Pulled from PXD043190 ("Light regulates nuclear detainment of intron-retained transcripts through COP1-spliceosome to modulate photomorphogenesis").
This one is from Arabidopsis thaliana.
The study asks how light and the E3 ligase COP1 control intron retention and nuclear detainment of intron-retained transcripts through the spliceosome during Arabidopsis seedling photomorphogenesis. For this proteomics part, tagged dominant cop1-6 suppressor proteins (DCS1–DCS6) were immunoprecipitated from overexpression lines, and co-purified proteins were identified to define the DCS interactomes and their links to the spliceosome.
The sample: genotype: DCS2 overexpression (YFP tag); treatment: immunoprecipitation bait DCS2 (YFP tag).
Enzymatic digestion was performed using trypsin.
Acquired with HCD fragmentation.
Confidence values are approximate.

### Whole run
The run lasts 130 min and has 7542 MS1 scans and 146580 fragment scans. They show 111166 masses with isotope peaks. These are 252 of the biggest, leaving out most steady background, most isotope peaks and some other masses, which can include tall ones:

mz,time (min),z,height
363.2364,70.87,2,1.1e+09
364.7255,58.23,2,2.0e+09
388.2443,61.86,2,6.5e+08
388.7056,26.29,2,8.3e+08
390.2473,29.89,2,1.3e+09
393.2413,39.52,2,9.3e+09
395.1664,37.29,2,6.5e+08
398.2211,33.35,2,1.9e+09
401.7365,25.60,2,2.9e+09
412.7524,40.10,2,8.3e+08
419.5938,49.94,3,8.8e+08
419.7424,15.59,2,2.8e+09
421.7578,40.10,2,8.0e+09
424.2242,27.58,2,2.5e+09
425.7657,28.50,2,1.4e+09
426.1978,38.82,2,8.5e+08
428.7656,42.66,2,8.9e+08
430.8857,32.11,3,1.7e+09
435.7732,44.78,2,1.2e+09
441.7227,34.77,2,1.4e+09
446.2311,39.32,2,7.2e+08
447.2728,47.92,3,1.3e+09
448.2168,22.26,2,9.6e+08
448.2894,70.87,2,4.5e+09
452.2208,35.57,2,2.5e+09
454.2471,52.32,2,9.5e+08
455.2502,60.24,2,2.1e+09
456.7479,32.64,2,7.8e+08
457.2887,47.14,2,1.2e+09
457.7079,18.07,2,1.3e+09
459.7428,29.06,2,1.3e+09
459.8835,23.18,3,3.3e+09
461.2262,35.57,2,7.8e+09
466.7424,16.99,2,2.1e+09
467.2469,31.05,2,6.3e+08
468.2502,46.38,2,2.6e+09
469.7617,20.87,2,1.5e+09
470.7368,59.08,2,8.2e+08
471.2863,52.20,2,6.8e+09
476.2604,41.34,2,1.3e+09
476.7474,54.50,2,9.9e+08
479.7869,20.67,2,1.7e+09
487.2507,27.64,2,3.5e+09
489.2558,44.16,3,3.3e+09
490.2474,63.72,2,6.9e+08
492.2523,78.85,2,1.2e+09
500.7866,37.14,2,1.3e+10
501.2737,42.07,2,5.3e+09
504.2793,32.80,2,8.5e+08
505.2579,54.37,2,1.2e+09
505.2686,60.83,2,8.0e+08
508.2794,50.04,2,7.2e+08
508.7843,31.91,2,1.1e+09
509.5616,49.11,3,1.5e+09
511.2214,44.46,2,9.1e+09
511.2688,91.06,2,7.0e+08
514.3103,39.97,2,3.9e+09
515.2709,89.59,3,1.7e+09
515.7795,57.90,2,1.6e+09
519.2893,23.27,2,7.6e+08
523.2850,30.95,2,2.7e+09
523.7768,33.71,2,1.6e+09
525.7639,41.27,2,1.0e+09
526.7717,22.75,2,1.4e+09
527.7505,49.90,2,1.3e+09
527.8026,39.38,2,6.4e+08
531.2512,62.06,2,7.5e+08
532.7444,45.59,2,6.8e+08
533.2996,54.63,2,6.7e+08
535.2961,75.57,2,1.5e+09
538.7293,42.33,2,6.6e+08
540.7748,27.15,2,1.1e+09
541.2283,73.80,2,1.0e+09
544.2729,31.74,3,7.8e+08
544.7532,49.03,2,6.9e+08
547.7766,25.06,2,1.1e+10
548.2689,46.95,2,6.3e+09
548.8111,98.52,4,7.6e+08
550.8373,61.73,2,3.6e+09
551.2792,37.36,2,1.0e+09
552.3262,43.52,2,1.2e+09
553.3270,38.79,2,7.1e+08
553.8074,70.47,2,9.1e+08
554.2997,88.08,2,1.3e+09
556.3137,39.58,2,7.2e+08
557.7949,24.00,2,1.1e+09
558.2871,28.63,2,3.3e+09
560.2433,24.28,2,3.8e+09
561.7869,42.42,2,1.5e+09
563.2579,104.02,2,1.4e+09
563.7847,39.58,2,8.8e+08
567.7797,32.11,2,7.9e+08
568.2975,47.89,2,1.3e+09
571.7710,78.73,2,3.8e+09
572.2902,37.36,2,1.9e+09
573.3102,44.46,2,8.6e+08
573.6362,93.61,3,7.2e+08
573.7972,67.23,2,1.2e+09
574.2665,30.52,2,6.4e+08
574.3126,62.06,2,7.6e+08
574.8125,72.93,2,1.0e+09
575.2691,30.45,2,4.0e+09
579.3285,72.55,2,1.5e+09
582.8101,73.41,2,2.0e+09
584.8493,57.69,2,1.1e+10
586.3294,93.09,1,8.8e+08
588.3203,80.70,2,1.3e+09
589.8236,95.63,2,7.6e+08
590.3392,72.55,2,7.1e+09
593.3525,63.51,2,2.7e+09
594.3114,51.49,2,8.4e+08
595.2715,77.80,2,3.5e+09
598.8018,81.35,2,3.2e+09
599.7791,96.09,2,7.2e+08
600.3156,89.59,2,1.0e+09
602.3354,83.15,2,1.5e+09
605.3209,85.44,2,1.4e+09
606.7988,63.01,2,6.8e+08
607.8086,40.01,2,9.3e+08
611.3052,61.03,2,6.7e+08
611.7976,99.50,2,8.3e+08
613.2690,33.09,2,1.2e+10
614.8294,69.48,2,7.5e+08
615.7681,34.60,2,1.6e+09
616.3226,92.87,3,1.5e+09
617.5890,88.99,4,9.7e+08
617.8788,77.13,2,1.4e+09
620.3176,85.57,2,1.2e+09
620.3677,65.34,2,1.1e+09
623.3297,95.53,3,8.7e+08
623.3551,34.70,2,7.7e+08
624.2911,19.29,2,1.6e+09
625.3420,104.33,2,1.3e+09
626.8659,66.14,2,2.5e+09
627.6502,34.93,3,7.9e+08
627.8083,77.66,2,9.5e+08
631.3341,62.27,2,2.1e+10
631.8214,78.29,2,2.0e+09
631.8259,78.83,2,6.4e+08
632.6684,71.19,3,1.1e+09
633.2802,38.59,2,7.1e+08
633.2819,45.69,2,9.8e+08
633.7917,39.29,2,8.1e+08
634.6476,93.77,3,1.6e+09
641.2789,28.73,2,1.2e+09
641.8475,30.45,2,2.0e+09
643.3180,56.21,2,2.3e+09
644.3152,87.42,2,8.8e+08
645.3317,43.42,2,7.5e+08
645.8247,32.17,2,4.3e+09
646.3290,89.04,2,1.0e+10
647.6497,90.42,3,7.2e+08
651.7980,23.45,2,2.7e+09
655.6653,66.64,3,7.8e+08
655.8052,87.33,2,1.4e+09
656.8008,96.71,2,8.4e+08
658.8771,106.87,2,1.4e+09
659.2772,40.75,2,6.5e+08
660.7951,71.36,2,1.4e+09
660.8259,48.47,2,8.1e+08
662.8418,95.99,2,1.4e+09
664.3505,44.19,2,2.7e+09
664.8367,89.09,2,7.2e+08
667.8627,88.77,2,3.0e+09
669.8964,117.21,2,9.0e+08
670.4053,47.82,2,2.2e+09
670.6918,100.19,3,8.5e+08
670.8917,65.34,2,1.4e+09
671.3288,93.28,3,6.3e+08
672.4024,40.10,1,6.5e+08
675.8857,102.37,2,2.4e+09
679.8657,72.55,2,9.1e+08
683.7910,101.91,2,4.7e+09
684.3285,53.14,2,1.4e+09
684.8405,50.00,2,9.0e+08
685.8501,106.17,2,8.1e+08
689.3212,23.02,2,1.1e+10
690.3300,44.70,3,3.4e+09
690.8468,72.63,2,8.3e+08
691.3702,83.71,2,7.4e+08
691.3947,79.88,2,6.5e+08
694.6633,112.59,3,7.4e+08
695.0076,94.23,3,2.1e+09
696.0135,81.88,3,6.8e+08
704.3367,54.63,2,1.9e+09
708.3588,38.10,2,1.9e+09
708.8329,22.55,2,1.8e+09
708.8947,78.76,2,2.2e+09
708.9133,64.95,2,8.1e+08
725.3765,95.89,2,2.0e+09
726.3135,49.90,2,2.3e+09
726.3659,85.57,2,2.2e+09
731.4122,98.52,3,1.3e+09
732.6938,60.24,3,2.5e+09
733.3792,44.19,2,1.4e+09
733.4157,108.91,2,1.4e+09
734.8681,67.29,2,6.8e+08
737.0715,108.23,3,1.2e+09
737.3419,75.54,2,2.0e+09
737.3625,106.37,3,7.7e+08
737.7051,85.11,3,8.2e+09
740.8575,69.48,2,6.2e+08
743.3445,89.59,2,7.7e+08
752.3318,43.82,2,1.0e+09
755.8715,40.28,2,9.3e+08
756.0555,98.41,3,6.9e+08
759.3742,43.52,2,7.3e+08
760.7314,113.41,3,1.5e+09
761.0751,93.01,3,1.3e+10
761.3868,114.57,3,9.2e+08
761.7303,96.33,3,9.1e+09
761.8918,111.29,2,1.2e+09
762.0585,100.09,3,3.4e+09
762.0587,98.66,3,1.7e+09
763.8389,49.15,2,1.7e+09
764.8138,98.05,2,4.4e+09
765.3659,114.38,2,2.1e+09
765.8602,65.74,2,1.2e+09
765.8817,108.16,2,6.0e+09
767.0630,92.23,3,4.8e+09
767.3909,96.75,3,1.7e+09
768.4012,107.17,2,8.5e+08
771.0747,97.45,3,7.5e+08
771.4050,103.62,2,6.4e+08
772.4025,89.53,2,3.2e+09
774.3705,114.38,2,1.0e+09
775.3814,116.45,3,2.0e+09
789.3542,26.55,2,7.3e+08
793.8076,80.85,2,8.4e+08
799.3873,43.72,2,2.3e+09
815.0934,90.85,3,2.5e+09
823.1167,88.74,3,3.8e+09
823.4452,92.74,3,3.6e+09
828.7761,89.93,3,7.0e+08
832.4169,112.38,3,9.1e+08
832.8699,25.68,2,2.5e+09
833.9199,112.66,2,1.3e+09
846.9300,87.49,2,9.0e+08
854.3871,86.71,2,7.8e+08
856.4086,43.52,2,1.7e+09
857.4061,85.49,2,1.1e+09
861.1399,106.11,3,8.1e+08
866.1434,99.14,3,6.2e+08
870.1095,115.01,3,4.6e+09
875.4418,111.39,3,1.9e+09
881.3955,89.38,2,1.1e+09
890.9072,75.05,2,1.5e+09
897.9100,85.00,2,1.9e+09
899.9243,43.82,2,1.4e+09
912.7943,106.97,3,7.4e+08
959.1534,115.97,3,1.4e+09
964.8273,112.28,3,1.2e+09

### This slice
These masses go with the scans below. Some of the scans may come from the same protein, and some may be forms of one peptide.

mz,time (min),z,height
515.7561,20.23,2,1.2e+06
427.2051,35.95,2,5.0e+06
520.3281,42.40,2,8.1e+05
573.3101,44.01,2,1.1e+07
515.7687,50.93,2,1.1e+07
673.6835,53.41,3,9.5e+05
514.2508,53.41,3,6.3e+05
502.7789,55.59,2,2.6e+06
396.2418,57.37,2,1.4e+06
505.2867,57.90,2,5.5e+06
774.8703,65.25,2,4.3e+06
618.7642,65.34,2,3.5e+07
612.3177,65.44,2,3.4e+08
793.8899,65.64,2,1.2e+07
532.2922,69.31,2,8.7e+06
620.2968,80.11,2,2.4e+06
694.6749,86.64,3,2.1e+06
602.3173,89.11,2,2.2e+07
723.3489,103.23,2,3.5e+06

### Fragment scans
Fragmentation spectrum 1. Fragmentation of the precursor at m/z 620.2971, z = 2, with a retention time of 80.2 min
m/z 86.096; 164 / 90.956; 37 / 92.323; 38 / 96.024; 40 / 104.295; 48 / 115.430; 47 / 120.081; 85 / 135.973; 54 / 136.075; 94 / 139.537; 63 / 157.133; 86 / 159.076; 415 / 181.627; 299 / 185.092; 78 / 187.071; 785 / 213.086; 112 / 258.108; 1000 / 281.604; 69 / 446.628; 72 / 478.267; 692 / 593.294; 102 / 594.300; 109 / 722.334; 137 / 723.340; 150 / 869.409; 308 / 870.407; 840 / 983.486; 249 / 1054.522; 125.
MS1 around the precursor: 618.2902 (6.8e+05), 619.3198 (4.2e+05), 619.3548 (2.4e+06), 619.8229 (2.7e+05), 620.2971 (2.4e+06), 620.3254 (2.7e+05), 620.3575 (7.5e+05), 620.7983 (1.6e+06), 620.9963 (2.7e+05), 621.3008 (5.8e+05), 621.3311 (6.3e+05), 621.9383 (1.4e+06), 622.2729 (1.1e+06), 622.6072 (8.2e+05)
Assignment: DAALFEDPSFK [almost certain]
Fragment annotation:
b3 258.108
b2 187.071
y4 478.267
a2 159.076
y7 869.409
imm L/I 86.096
y6 722.334
int(DP) 213.086
y5 593.294
imm F 120.081
int(PS) 185.092

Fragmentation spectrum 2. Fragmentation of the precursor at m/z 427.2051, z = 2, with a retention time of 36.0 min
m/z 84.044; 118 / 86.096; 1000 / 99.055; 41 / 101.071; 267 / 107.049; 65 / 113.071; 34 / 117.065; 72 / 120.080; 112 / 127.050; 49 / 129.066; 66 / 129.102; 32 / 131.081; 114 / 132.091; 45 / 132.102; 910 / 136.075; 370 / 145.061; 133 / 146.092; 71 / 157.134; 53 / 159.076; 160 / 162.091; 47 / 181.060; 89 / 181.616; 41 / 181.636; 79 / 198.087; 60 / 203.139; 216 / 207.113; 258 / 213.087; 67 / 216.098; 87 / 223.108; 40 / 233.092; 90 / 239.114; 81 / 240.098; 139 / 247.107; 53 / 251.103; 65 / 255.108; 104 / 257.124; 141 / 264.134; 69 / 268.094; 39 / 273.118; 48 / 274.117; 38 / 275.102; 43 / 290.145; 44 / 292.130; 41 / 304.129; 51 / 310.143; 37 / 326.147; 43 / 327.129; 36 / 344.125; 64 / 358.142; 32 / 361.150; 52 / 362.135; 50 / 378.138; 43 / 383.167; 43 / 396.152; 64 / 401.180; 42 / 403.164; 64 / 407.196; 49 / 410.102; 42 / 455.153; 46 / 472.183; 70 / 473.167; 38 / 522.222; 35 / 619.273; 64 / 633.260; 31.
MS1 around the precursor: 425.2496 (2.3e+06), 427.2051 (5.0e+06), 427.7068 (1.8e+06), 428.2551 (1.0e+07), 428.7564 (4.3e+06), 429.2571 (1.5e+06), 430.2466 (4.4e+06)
Assignment: GSQQYSAL [highly likely]
Fragment annotation:
imm L/I 86.096
y1 132.102
imm Y 136.075
imm Q 101.071
y2 203.139
int(SA) 159.076
int(QQ) 257.124
b2 145.061
imm Q-NH3 84.044
int(SA-CO) 131.081
b3-H2O 255.108
int(YS-H2O) 233.092
int(SQ) 216.098
a2 117.065
int(QY-CO) 264.134
int(YS) 251.103
int(SQ-H2O) 198.087
b2-H2O 127.050
b3 273.118
b4-H2O 383.167
b4 401.180
int(QY) 292.130
int(YS-CO) 223.108
b6-H2O 633.260

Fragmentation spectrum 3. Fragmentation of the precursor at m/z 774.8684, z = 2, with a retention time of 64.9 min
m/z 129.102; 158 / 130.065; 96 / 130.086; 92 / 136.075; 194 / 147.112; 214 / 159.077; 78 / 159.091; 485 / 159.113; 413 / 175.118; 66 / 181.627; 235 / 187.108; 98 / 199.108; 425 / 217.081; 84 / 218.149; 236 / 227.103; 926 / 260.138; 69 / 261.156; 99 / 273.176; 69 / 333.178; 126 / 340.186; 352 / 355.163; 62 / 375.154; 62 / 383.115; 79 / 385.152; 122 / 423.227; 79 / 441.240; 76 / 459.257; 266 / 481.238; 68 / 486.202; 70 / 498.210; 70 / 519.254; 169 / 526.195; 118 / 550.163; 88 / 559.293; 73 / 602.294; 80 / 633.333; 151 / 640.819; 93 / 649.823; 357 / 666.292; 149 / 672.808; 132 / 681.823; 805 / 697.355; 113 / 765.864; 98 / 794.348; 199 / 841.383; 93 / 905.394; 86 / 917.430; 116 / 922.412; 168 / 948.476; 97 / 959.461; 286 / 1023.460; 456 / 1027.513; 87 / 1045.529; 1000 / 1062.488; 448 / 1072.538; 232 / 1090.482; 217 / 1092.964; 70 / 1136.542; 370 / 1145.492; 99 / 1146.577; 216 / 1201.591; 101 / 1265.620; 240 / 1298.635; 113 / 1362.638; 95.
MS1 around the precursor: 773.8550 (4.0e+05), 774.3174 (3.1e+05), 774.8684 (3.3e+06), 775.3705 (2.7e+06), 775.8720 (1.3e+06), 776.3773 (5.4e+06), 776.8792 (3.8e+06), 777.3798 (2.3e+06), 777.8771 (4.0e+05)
Assignment: SVPELTQQM(ox)WDAK [almost certain]
Fragment annotation:
y11²⁺ 681.823
imm W 159.091
y8 1023.460
a2 159.113
y9 1136.542
y11-CH4SO²⁺ 649.823
int(PEL) 340.186
y8-CH4SO 959.461
y2 218.149
y9-CH4SO 1072.538
y1 147.112
y6 794.348
y4 519.254
y7 922.412
y1-H2O 129.102
y5 666.292
y11-H2O²⁺ 672.808
y3 333.178
int(PELTQQ) 697.355
y11-CH4SO 1298.635
y10-CH4SO 1201.591
p-H2O²⁺ 765.864
b2 187.108
y11 1362.638
y1-NH3 130.086
y7-NH3 905.394
y5-CH4SO 602.294

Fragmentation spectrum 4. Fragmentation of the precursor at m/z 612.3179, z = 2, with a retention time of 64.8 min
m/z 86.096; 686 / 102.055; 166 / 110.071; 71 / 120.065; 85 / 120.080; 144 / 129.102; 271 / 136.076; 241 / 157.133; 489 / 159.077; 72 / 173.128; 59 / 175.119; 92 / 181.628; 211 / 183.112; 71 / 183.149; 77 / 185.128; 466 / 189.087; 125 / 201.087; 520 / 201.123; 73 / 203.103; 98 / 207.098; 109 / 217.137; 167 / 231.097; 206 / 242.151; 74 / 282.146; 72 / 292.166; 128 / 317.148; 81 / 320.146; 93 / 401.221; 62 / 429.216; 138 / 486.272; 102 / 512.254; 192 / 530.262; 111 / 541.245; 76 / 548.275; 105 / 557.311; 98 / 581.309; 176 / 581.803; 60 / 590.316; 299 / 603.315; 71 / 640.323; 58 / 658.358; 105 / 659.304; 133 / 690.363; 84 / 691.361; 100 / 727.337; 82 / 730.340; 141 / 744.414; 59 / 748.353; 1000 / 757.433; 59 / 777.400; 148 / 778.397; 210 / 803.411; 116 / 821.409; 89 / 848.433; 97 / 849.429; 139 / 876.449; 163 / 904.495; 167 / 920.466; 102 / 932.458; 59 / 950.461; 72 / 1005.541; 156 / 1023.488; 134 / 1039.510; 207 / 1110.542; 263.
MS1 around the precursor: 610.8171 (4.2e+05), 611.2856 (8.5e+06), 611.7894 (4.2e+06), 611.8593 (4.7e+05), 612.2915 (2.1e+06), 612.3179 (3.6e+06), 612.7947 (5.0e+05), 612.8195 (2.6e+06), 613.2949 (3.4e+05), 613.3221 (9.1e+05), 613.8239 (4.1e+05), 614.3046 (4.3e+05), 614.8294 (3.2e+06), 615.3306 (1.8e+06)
Assignment: no confident match

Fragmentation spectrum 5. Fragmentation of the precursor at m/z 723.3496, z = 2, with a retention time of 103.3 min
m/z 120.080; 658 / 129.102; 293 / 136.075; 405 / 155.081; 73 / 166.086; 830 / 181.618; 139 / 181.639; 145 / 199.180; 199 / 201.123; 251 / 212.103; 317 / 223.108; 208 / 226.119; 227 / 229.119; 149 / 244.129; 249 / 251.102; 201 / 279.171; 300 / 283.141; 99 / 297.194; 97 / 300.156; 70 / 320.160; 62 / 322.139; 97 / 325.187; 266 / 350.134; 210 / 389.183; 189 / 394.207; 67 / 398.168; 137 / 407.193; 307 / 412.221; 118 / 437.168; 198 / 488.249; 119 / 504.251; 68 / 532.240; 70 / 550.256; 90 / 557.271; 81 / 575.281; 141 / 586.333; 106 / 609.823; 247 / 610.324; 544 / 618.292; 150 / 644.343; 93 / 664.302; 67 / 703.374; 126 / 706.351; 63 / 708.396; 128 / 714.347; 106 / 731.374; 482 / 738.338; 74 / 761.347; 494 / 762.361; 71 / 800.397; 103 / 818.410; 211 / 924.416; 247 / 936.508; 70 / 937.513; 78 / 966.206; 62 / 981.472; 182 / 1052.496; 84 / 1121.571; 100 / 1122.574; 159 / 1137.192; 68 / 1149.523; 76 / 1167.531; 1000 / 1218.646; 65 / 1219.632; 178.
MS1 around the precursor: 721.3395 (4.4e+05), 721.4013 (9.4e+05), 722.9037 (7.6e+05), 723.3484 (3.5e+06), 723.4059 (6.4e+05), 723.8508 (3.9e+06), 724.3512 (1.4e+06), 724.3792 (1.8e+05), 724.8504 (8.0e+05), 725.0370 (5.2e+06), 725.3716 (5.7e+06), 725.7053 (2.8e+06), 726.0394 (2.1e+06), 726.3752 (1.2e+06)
Assignment: DKYPNISYADLF [almost certain]
Fragment annotation:
b10 1167.531
y1 166.086
imm F 120.080
b6 731.374
imm Y 136.075
int(PN) 212.103
b3 407.193
y2 279.171
int(PNI) 325.187
int(IS) 201.123
b2 244.129
b2-H2O 226.119
b7 818.410
int(YAD) 350.134
int(SY-CO) 223.108
int(SY) 251.102
int(SYAD) 437.168
b3-H2O 389.183
b8 981.472
b5 618.292
int(DL) 229.119
int(PNISY) 575.281
a6 703.374
int(YPNI) 488.249
int(PNIS) 412.221
p-H2O²⁺ 714.347
b7-H2O 800.397
int(SYA) 322.139
b9 1052.496
b10-H2O 1149.523
int(ADL) 300.156
b4 504.251

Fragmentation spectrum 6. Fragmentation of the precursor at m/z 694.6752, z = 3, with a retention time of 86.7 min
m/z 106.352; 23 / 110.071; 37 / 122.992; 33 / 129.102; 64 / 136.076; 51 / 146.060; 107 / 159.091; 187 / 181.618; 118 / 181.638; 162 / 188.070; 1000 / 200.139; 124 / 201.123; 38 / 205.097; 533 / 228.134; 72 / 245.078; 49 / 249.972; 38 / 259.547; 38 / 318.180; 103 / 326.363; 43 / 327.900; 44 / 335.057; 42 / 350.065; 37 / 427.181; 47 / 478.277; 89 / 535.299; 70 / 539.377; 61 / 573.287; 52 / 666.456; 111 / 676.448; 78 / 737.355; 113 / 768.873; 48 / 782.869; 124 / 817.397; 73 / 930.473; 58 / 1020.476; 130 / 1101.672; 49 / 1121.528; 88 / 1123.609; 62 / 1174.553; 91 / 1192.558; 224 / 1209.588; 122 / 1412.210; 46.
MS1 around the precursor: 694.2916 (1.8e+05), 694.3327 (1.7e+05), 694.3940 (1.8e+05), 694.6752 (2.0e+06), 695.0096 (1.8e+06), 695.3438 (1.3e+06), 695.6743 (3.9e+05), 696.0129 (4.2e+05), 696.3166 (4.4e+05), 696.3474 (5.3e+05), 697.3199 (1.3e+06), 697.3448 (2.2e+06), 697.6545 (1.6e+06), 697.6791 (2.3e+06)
Assignment: NIIHGSDGPETAKDEISLW [almost certain]
Fragment annotation:
y1 205.097
b12 1192.558
imm W 159.091
b10 1020.476
a2 200.139
b15²⁺ 782.869
b7 737.355
y2 318.180
b12-H2O 1174.553
b4 478.277
b11 1121.528
b2 228.134
b5 535.299
int(DE) 245.078
int(IS) 201.123
imm H 110.071

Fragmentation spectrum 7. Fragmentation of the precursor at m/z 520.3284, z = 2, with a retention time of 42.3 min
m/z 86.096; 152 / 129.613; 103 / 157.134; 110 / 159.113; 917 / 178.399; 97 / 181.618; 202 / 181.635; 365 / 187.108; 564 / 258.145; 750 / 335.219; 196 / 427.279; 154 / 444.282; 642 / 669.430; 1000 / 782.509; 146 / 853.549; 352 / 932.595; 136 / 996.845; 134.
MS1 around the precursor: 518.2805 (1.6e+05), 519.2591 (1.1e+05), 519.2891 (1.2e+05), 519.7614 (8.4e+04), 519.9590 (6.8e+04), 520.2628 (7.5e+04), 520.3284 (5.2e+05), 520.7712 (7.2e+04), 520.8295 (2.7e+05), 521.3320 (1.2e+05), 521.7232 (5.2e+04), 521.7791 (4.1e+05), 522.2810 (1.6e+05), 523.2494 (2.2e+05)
Assignment: SVALPKPLSK [highly likely]
Fragment annotation:
y6 669.430
a2 159.113
b3 258.145
y4 444.282
b2 187.108
y8 853.549
y6²⁺ 335.219
y8²⁺ 427.279
imm L/I 86.096
y7 782.509

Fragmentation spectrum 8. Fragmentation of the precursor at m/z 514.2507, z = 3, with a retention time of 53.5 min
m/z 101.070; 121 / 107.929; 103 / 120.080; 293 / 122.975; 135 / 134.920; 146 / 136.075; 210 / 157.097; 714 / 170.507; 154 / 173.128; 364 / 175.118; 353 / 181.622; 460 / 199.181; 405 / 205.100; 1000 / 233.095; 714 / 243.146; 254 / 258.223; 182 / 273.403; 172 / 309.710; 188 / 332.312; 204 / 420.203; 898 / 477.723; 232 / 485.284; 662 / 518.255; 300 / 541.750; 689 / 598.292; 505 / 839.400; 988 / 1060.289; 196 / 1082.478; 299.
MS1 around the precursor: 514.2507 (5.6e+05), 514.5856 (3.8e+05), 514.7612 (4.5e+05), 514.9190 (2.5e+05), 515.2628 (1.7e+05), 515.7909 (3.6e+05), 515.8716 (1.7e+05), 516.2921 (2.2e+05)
Assignment: TMLIGADPSHVEDR [almost certain]
Fragment annotation:
a2 205.100
y7 839.400
y7²⁺ 420.203
b2 233.095
y10²⁺ 541.750
y11²⁺ 598.292
y1 175.118
y4 518.255
y10 1082.478
y8²⁺ 477.723

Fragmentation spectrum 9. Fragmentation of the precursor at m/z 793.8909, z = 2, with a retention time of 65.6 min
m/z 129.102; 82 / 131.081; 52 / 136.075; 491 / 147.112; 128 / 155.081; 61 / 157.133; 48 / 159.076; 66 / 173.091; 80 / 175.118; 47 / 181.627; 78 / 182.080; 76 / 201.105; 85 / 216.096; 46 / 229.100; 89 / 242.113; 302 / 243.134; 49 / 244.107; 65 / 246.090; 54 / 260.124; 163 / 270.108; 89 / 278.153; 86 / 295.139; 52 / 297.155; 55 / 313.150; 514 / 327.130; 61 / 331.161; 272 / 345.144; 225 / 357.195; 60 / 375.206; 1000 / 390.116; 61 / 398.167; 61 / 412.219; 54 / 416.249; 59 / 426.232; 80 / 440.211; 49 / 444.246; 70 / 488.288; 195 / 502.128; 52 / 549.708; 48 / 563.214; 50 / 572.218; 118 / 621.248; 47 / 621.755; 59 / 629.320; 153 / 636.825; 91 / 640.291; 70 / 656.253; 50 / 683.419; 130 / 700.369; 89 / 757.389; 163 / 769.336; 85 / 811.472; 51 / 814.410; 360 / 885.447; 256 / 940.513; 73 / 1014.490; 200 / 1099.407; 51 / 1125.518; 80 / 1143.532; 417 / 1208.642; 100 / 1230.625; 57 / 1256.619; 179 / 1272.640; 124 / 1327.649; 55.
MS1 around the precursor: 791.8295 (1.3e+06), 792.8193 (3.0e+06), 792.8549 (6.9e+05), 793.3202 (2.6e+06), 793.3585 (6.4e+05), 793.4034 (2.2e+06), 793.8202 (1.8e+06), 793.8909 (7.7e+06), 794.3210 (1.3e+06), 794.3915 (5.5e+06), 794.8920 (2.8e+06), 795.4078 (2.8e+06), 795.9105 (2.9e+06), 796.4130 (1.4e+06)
Assignment: SATAIEEAGGPDIPMK [almost certain]
Fragment annotation:
y3 375.206
b4-H2O 313.150
y11 1143.532
y8 814.410
b3-H2O 242.113
b4 331.161
y9 885.447
y10 1014.490
y4 488.288
y12 1256.619
b3 260.124
y7 757.389
y1 147.112
int(GPD) 270.108
y6 700.369
int(PM) 229.100
y2 278.153
int(PM-CO) 201.105
y1-H2O 129.102
b5-H2O 426.232
int(AT) 173.091
y11-H2O 1125.518
b5 444.246
b2 159.076
int(GP) 155.081
int(GGPD) 327.130
y3-H2O 357.195
a5 416.249
y13 1327.649
a2 131.081
int(IE) 243.134

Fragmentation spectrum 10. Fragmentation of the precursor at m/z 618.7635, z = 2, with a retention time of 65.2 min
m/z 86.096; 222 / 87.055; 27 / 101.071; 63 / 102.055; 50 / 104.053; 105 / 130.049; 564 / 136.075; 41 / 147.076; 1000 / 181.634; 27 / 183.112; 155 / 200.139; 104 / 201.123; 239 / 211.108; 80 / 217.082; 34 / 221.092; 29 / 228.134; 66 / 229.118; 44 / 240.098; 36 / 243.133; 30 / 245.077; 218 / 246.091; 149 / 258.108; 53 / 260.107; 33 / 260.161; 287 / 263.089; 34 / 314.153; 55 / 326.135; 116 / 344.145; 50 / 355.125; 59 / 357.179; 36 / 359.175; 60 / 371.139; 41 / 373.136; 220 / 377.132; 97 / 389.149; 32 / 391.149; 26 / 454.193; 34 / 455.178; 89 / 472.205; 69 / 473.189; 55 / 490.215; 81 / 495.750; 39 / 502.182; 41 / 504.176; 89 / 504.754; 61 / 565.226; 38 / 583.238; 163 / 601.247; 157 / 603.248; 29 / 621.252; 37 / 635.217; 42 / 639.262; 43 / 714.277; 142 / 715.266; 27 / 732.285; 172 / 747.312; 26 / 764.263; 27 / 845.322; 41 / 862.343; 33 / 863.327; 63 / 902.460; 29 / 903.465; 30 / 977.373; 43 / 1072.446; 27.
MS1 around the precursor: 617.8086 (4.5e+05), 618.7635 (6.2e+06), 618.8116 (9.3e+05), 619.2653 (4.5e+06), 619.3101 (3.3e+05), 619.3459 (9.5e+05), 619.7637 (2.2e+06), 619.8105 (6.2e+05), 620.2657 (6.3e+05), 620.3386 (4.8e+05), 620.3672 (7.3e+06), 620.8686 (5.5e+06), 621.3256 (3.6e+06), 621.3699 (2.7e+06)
Assignment: EVDEQMMNIQ [almost certain]
Fragment annotation:
y1 147.076
y1-NH3 130.049
y2 260.161
a2 201.123
imm L/I 86.096
int(DEQ) 373.136
int(DE) 245.077
b6 732.285
b5-H2O 583.238
b5 601.247
int(MN) 246.091
b6-H2O 714.277
b3-H2O 326.135
imm M 104.053
int(NI-CO) 200.139
int(MMN) 377.132
b4-H2O 455.178
int(DEQM) 504.176
int(MMNI) 490.215
b2-H2O 211.108
int(VDEQ) 472.205
int(NI) 228.134
imm Q 101.071
b7 863.327
int(MNI) 359.175
int(DEQ-H2O) 355.125
b4 473.189
int(EQ) 258.108
b3 344.145
a1 102.055
b2 229.118
b8 977.373
b7-H2O 845.322
int(EQM-H2O) 371.139
y3-NH3 357.179
int(EQ-H2O) 240.098
int(MM) 263.089
int(DE-CO) 217.082
int(QM) 260.107
int(EQM) 389.149
y2-NH3 243.133
b9-H2O 1072.446
imm N 87.055
b6-NH3 715.266
int(QMM) 391.149
y6-NH3 747.312

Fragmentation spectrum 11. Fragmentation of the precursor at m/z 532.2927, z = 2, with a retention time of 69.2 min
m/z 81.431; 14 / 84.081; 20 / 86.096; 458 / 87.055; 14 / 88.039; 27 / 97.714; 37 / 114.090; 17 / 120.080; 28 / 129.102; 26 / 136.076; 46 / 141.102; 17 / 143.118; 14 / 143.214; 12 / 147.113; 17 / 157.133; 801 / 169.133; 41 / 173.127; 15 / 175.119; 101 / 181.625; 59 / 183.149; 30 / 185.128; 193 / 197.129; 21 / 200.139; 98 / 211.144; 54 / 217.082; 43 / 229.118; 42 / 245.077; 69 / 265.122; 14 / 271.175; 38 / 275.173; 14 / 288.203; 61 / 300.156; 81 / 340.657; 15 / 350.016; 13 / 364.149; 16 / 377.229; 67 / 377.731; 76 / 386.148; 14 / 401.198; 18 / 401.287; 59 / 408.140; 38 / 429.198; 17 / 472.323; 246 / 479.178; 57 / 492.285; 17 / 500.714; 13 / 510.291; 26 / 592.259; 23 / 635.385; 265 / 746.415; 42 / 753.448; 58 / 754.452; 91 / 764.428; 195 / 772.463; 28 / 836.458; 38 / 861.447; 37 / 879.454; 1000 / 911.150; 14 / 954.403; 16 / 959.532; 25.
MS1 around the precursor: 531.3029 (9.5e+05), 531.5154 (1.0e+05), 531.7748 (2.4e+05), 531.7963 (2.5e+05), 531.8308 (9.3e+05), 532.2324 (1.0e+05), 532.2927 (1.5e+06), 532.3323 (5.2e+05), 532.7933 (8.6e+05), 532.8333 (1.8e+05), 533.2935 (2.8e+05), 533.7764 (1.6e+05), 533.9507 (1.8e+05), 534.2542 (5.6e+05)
Assignment: AIDEYAILR [almost certain]
Fragment annotation:
y7 879.454
a2 157.133
imm L/I 86.096
y5 635.385
y4 472.323
y6 764.428
b2 185.128
y1 175.119
b3 300.156
int(DE) 245.077
y2 288.203
y3 401.287
int(DEYA) 479.178
imm Y 136.076
int(DE-CO) 217.082
int(ID) 229.118
y6-H2O 746.415
int(DEY) 408.140
y2-NH3 271.175
y7-H2O 861.447
imm D 88.039
b5 592.259
b4 429.198
int(EYA) 364.149

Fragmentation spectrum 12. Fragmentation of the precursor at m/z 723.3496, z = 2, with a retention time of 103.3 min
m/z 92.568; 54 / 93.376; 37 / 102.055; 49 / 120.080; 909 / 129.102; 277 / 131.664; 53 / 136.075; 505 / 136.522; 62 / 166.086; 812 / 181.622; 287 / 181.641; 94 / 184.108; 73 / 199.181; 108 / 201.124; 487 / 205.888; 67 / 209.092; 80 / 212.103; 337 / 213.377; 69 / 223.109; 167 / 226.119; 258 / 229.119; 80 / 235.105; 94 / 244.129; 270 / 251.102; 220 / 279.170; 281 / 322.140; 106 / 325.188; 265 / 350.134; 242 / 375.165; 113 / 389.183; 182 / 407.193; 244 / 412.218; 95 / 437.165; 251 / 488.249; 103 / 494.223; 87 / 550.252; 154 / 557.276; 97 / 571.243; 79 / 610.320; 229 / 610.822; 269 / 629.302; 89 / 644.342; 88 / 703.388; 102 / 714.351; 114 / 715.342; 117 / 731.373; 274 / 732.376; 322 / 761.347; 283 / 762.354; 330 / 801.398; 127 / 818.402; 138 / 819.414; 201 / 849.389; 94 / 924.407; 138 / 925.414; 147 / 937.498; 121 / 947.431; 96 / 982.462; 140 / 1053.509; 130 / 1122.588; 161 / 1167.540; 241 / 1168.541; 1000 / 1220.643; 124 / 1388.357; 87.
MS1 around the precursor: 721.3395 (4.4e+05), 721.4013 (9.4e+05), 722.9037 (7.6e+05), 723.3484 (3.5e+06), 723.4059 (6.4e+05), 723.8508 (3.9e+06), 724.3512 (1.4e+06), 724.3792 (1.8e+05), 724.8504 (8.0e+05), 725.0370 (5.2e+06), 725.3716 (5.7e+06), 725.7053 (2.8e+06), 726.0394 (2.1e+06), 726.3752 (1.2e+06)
The same precursor as scan 5 and at about the same time. Recurring here: scan 5's b2, b3, b6, b7, b10, y1 and y2.
Assignment: DKYPNISYADLF [almost certain]
Fragment annotation:
imm F 120.080
y1 166.086
imm Y 136.075
y2 279.170
b6 731.373
b2 244.129
int(PNI) 325.188
b2-H2O 226.119
int(SYAD) 437.165
b3 407.193
int(YAD) 350.134
b10 1167.540
b3-H2O 389.183
b7 818.402
p-H2O²⁺ 714.351
int(YPN) 375.165
int(SYA) 322.140
int(YPNI) 488.249
int(PNIS) 412.218

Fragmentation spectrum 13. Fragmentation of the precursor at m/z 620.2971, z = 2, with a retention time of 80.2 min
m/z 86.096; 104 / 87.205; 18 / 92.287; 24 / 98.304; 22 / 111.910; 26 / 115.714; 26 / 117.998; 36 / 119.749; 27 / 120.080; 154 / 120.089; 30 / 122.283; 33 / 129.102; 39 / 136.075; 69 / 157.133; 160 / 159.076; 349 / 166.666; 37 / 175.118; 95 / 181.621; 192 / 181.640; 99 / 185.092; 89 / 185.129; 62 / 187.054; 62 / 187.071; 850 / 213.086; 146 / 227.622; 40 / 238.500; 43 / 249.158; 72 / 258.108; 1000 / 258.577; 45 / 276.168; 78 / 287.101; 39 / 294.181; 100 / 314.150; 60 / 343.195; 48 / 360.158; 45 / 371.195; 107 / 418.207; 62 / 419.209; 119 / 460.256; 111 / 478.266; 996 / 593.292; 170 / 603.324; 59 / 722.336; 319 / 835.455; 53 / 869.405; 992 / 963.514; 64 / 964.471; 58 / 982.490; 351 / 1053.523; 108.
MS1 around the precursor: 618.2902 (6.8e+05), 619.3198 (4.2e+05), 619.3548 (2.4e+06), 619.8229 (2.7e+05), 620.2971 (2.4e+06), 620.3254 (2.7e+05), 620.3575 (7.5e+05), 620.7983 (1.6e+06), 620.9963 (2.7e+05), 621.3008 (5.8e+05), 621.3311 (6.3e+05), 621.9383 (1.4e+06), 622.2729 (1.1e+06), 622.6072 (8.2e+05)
The same precursor as scan 1 and at about the same time. The peaks in common include scan 1's b2, b3, y4, y5, y6 and y7.
Assignment: DAALFEDPSFK [almost certain]
Fragment annotation:
b3 258.108
y4 478.266
y7 869.405
b2 187.071
y8 982.490
a2 159.076
y6 722.336
y5 593.292
int(AL-CO) 157.133
imm F 120.080
int(DP) 213.086
y4-H2O 460.256
y9 1053.523
b4 371.195
imm L/I 86.096
y2 294.181
int(PS) 185.092
y2-H2O 276.168
int(AL) 185.129
y8-H2O 964.471
a4 343.195
y1-H2O 129.102

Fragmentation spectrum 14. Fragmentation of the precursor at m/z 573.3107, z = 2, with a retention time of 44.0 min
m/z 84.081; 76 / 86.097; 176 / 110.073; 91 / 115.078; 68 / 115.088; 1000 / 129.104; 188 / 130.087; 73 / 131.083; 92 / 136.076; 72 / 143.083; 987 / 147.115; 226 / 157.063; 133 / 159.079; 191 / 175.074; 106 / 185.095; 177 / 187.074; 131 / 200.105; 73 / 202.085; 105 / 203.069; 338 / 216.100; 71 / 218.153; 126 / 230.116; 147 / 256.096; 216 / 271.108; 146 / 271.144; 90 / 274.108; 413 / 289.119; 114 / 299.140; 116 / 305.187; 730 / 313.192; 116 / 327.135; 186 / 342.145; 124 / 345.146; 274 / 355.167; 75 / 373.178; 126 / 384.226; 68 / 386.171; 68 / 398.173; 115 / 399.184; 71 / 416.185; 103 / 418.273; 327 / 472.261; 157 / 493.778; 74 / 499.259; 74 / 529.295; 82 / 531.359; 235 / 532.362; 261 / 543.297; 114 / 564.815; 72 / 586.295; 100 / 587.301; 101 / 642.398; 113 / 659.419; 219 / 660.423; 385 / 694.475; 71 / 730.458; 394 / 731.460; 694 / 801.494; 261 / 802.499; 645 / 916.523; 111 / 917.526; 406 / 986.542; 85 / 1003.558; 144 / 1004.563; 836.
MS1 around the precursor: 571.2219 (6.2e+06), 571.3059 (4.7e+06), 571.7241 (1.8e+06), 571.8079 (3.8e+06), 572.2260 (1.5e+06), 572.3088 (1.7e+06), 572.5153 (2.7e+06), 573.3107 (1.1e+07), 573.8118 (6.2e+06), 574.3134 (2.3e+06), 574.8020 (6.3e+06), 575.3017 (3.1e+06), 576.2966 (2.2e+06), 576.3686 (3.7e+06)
Assignment: AASDAAQLISAK [almost certain]
Fragment annotation:
a2 115.088
b2 143.083
y3 305.187
int(ASD) 274.108
y7 730.458
int(SD) 203.069
y4 418.273
b4 345.146
y8 801.494
y5 531.359
y1 147.115
y6 659.419
int(ASD-H2O) 256.096
int(AS) 159.079
y1-H2O 129.104
b4-H2O 327.135
imm L/I 86.097
b3 230.116
y10 1003.558
int(DA) 187.074
y2 218.153
int(AQL) 313.192
b5-H2O 398.173
y6-NH3 642.398
y9 916.523
int(SD-CO) 175.074
b5 416.185
int(AS-CO) 131.083
int(AAQ) 271.144
imm K-NH3 84.081
int(AQ) 200.105
y1-NH3 130.087
int(DAAQ) 386.171

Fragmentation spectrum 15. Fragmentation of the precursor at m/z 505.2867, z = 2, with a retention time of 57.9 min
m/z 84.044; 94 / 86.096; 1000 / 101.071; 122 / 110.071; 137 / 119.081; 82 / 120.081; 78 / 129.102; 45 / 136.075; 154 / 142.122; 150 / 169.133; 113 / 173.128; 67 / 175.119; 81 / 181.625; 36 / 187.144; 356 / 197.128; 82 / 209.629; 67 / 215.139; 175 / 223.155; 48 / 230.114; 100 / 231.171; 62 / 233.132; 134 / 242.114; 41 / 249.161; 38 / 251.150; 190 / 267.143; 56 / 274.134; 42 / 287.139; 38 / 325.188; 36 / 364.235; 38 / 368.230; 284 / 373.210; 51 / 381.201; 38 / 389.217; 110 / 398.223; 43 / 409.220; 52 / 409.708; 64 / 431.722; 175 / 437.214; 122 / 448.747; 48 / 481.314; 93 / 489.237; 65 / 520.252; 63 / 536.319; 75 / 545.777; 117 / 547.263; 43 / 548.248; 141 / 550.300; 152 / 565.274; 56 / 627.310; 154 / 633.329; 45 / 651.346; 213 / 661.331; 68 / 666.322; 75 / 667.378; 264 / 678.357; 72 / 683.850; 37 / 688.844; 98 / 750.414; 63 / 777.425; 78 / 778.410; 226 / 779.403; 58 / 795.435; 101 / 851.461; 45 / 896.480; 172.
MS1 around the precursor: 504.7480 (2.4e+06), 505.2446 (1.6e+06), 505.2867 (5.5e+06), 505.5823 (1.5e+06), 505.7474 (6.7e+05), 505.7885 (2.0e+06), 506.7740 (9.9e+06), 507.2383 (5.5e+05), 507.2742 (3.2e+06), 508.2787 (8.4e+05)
Assignment: ITQGEIHLV [almost certain]
Fragment annotation:
imm L/I 86.096
a2 187.144
y3 368.230
y6 667.378
y7-NH3 778.410
int(IH) 251.150
b2 215.139
y8 896.480
imm H 110.071
imm Q 101.071
int(GEIH) 437.214
y7-H2O²⁺ 389.217
y7 795.435
int(TQ) 230.114
imm E-H2O 84.044
y4 481.314
b2-H2O 197.128
y7-H2O 777.425
y2 231.171
b7 779.403
int(IH-CO) 223.155
y8²⁺ 448.747
y7²⁺ 398.223
b7-H2O²⁺ 381.201
int(IHL) 364.235
b3-H2O 325.188

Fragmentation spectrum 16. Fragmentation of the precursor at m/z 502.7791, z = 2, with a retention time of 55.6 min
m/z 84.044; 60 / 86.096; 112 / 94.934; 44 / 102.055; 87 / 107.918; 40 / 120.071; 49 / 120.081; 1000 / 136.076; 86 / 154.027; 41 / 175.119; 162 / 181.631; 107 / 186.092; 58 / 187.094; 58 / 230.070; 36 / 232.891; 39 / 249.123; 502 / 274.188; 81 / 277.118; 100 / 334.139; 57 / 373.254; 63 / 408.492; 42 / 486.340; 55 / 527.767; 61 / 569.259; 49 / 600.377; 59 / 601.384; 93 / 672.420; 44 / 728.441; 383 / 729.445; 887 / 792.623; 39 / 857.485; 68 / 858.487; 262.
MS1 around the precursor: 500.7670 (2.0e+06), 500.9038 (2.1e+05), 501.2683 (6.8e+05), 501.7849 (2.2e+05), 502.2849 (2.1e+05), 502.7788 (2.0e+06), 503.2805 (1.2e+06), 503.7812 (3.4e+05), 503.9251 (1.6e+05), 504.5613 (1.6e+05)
Assignment: FEGANLVVR [almost certain]
Fragment annotation:
imm F 120.081
a2 249.123
y7 728.441
y1 175.119
imm L/I 86.096
b2 277.118
imm E 102.055
y2 274.188
y8 857.485
y3 373.254
imm E-H2O 84.044
b3 334.139
y4 486.340

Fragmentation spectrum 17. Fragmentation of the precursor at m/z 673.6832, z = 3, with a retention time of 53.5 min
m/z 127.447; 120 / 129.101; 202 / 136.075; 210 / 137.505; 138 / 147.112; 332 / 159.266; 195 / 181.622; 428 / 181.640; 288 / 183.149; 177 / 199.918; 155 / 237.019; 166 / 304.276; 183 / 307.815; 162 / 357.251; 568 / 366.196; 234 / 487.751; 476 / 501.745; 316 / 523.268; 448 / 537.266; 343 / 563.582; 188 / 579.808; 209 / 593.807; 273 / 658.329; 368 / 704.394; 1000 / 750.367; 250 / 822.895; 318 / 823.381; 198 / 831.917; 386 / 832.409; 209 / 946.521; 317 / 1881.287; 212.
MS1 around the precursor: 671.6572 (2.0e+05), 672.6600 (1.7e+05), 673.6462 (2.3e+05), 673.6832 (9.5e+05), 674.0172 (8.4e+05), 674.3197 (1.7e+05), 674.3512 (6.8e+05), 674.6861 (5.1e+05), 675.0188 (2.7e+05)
Assignment: none found

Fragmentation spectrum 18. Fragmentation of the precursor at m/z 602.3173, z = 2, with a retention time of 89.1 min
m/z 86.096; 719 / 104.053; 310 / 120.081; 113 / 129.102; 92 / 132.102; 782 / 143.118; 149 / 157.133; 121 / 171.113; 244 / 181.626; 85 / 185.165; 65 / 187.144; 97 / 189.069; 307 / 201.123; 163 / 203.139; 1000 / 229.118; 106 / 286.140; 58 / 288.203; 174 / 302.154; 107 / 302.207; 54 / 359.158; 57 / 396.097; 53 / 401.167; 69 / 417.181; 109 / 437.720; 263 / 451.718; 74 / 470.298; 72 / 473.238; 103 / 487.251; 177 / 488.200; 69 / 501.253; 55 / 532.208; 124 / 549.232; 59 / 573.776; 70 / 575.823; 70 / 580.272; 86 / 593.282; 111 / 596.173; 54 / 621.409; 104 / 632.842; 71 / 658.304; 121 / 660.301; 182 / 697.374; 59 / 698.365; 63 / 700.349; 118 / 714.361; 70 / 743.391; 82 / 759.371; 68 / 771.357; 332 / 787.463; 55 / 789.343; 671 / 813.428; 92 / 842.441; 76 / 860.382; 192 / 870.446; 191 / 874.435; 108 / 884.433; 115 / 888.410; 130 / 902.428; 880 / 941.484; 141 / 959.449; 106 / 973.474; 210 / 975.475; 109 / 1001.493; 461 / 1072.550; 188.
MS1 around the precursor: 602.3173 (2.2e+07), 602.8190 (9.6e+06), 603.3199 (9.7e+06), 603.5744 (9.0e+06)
Assignment: MGLDDKEIVAL [almost certain]
Fragment annotation:
y2 203.139
b8 902.428
y1 132.102
imm L/I 86.096
b7 789.343
b9 1001.493
imm M 104.053
b2 189.069
int(GL) 171.113
b6 660.301
int(LD-CO) 201.123
int(GL-CO) 143.118
b5 532.208
b4 417.181
a8 874.435
b3 302.154
int(LD) 229.118
b8²⁺ 451.718
int(KEIV) 470.298
int(GLDD) 401.167
int(DDKE) 488.200
int(GLD) 286.140
int(DDK) 359.158
b9²⁺ 501.253
y7 787.463
y3 302.207

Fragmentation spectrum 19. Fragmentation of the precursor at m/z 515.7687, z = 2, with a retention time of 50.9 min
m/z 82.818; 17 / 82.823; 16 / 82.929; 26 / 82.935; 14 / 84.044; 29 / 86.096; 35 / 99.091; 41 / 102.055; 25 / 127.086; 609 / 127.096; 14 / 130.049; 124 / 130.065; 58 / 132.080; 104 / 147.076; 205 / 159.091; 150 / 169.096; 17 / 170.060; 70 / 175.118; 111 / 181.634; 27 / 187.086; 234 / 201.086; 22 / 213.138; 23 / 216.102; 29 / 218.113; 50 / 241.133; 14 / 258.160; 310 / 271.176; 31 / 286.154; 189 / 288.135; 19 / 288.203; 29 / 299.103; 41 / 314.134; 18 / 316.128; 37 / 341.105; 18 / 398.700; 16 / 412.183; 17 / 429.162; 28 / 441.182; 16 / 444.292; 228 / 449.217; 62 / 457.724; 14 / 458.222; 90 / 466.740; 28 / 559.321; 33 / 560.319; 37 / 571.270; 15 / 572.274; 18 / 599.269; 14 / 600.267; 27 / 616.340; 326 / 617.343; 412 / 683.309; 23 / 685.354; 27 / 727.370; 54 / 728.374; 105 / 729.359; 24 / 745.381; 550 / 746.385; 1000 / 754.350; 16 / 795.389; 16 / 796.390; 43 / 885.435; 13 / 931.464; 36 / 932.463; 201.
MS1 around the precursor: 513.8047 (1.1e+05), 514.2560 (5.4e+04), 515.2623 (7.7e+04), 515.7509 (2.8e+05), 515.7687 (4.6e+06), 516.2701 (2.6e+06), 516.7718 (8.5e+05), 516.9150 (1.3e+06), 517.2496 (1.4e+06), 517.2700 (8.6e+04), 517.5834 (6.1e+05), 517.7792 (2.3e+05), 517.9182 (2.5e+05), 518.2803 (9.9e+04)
Assignment: VWEGDGVIR [almost certain]
Fragment annotation:
y7 745.381
y6 616.340
a2 258.160
y4 444.292
b2 286.154
imm W 159.091
y1 175.118
y7-H2O 727.370
y8 931.464
imm L/I 86.096
y5 559.321
y2-NH3 271.176
y2 288.203
imm E-H2O 84.044
imm E 102.055
y8-NH3²⁺ 457.724

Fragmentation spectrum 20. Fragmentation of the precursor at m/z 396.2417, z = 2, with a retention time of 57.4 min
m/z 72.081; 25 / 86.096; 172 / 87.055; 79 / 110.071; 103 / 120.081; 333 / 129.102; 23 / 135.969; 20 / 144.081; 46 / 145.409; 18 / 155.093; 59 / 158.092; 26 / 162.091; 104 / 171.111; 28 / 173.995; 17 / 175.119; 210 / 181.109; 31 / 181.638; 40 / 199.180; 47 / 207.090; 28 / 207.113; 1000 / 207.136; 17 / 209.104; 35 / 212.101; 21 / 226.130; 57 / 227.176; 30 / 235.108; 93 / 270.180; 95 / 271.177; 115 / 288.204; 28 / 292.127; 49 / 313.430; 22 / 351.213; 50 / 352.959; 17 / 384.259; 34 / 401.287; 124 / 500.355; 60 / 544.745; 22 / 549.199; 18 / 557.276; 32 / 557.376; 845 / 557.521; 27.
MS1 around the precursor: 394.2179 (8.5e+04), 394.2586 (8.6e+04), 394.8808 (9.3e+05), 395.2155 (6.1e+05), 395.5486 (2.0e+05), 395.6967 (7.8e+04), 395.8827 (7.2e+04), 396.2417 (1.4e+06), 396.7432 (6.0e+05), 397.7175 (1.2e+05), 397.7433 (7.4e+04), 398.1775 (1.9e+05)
Assignment: SFGVIIR [almost certain]
Fragment annotation:
a2 207.113
y5 557.376
imm F 120.081
y1 175.119
imm L/I 86.096
y3 401.287
y2-NH3 271.177
int(GVI) 270.180
b2 235.108
y4 500.355
b3 292.127
int(II-CO) 199.180
y3-NH3 384.259
int(II) 227.176
y2 288.204
y1-NH3 158.092
imm V 72.081

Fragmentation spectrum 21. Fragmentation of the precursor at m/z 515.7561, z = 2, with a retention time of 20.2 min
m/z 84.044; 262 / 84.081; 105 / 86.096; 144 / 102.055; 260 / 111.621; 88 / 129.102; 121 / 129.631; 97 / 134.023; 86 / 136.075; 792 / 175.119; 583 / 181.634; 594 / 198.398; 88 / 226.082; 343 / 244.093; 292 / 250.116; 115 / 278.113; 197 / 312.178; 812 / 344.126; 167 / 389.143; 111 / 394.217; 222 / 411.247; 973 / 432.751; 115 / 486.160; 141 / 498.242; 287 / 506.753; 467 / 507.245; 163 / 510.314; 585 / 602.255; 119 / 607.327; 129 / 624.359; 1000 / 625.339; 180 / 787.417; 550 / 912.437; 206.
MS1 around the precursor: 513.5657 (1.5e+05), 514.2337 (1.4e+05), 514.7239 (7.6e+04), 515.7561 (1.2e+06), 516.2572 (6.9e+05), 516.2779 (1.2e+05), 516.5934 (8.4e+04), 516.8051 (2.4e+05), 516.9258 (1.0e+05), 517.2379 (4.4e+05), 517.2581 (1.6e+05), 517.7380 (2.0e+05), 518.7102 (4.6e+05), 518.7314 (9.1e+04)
Assignment: ENYNVVHR [almost certain]
Fragment annotation:
y5 624.359
y3 411.247
y2 312.178
imm Y 136.075
y4 510.314
y1 175.119
y6 787.417
p-H2O²⁺ 506.753
b2-H2O 226.082
b2 244.093
imm E-H2O 84.044
a1 102.055
y6²⁺ 394.217
int(NY) 278.113
p-NH3²⁺ 507.245
y5-NH3 607.327
b5-H2O 602.255
b3-H2O 389.143

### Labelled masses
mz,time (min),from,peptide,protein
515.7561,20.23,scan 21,ENYNVVHR,OST1A
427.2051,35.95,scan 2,GSQQYSAL,TUBB4 (or a close relative)
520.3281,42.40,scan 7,SVALPKPLSK,OST1A
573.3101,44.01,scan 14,AASDAAQLISAK,APXT
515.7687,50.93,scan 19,VWEGDGVIR,NDPK3
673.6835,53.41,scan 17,unassigned,-
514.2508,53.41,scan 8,TMLIGADPSHVEDR,T26I12.20
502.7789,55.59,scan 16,FEGANLVVR,At2g27140 (Q9ZVC6)
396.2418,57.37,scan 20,SFGVIIR,At4g08350
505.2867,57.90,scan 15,ITQGEIHLV,OST1A
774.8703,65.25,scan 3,SVPELTQQM(ox)WDAK,TUBB4 (or a close relative)
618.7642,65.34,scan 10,EVDEQMMNIQ,TUBB4
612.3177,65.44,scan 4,unassigned,-
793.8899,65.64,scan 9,SATAIEEAGGPDIPMK,APXT
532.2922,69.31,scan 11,AIDEYAILR,RPN2B
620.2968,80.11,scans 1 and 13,DAALFEDPSFK,APXT
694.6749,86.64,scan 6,NIIHGSDGPETAKDEISLW,NDPK3 (or a close relative)
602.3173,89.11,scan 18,MGLDDKEIVAL,APXT
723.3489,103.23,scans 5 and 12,DKYPNISYADLF,APXT

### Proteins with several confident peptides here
- Scans 1, 5, 9, 12, 13, 14 and 18: 5 peptides of L-ascorbate peroxidase T, chloroplastic (APXT, Q42593). These scans cover residues 79-90, 160-171, 175-190, 227-237 and 302-312 of its 426 residues.
- Scans 2, 3 and 10: 3 peptides of Tubulin beta-4 chain (TUBB4, P24636). These scans cover residues 277-297 and 325-334 of its 444 residues. 2 of the peptides could also come from a close relative.
- Scans 6 and 19: 2 peptides of Nucleoside diphosphate kinase III, chloroplastic/mitochondrial (NDPK3, O49203). These scans cover residues 161-169 and 199-217 of its 238 residues. 1 of the peptides could also come from a close relative.
- Scans 7, 15 and 21: 3 peptides of Dolichyl-diphosphooligosaccharide--protein glycosyltransferase subunit 1A (OST1A, Q9SFX3). These scans cover residues 113-122, 145-153 and 245-252 of its 614 residues.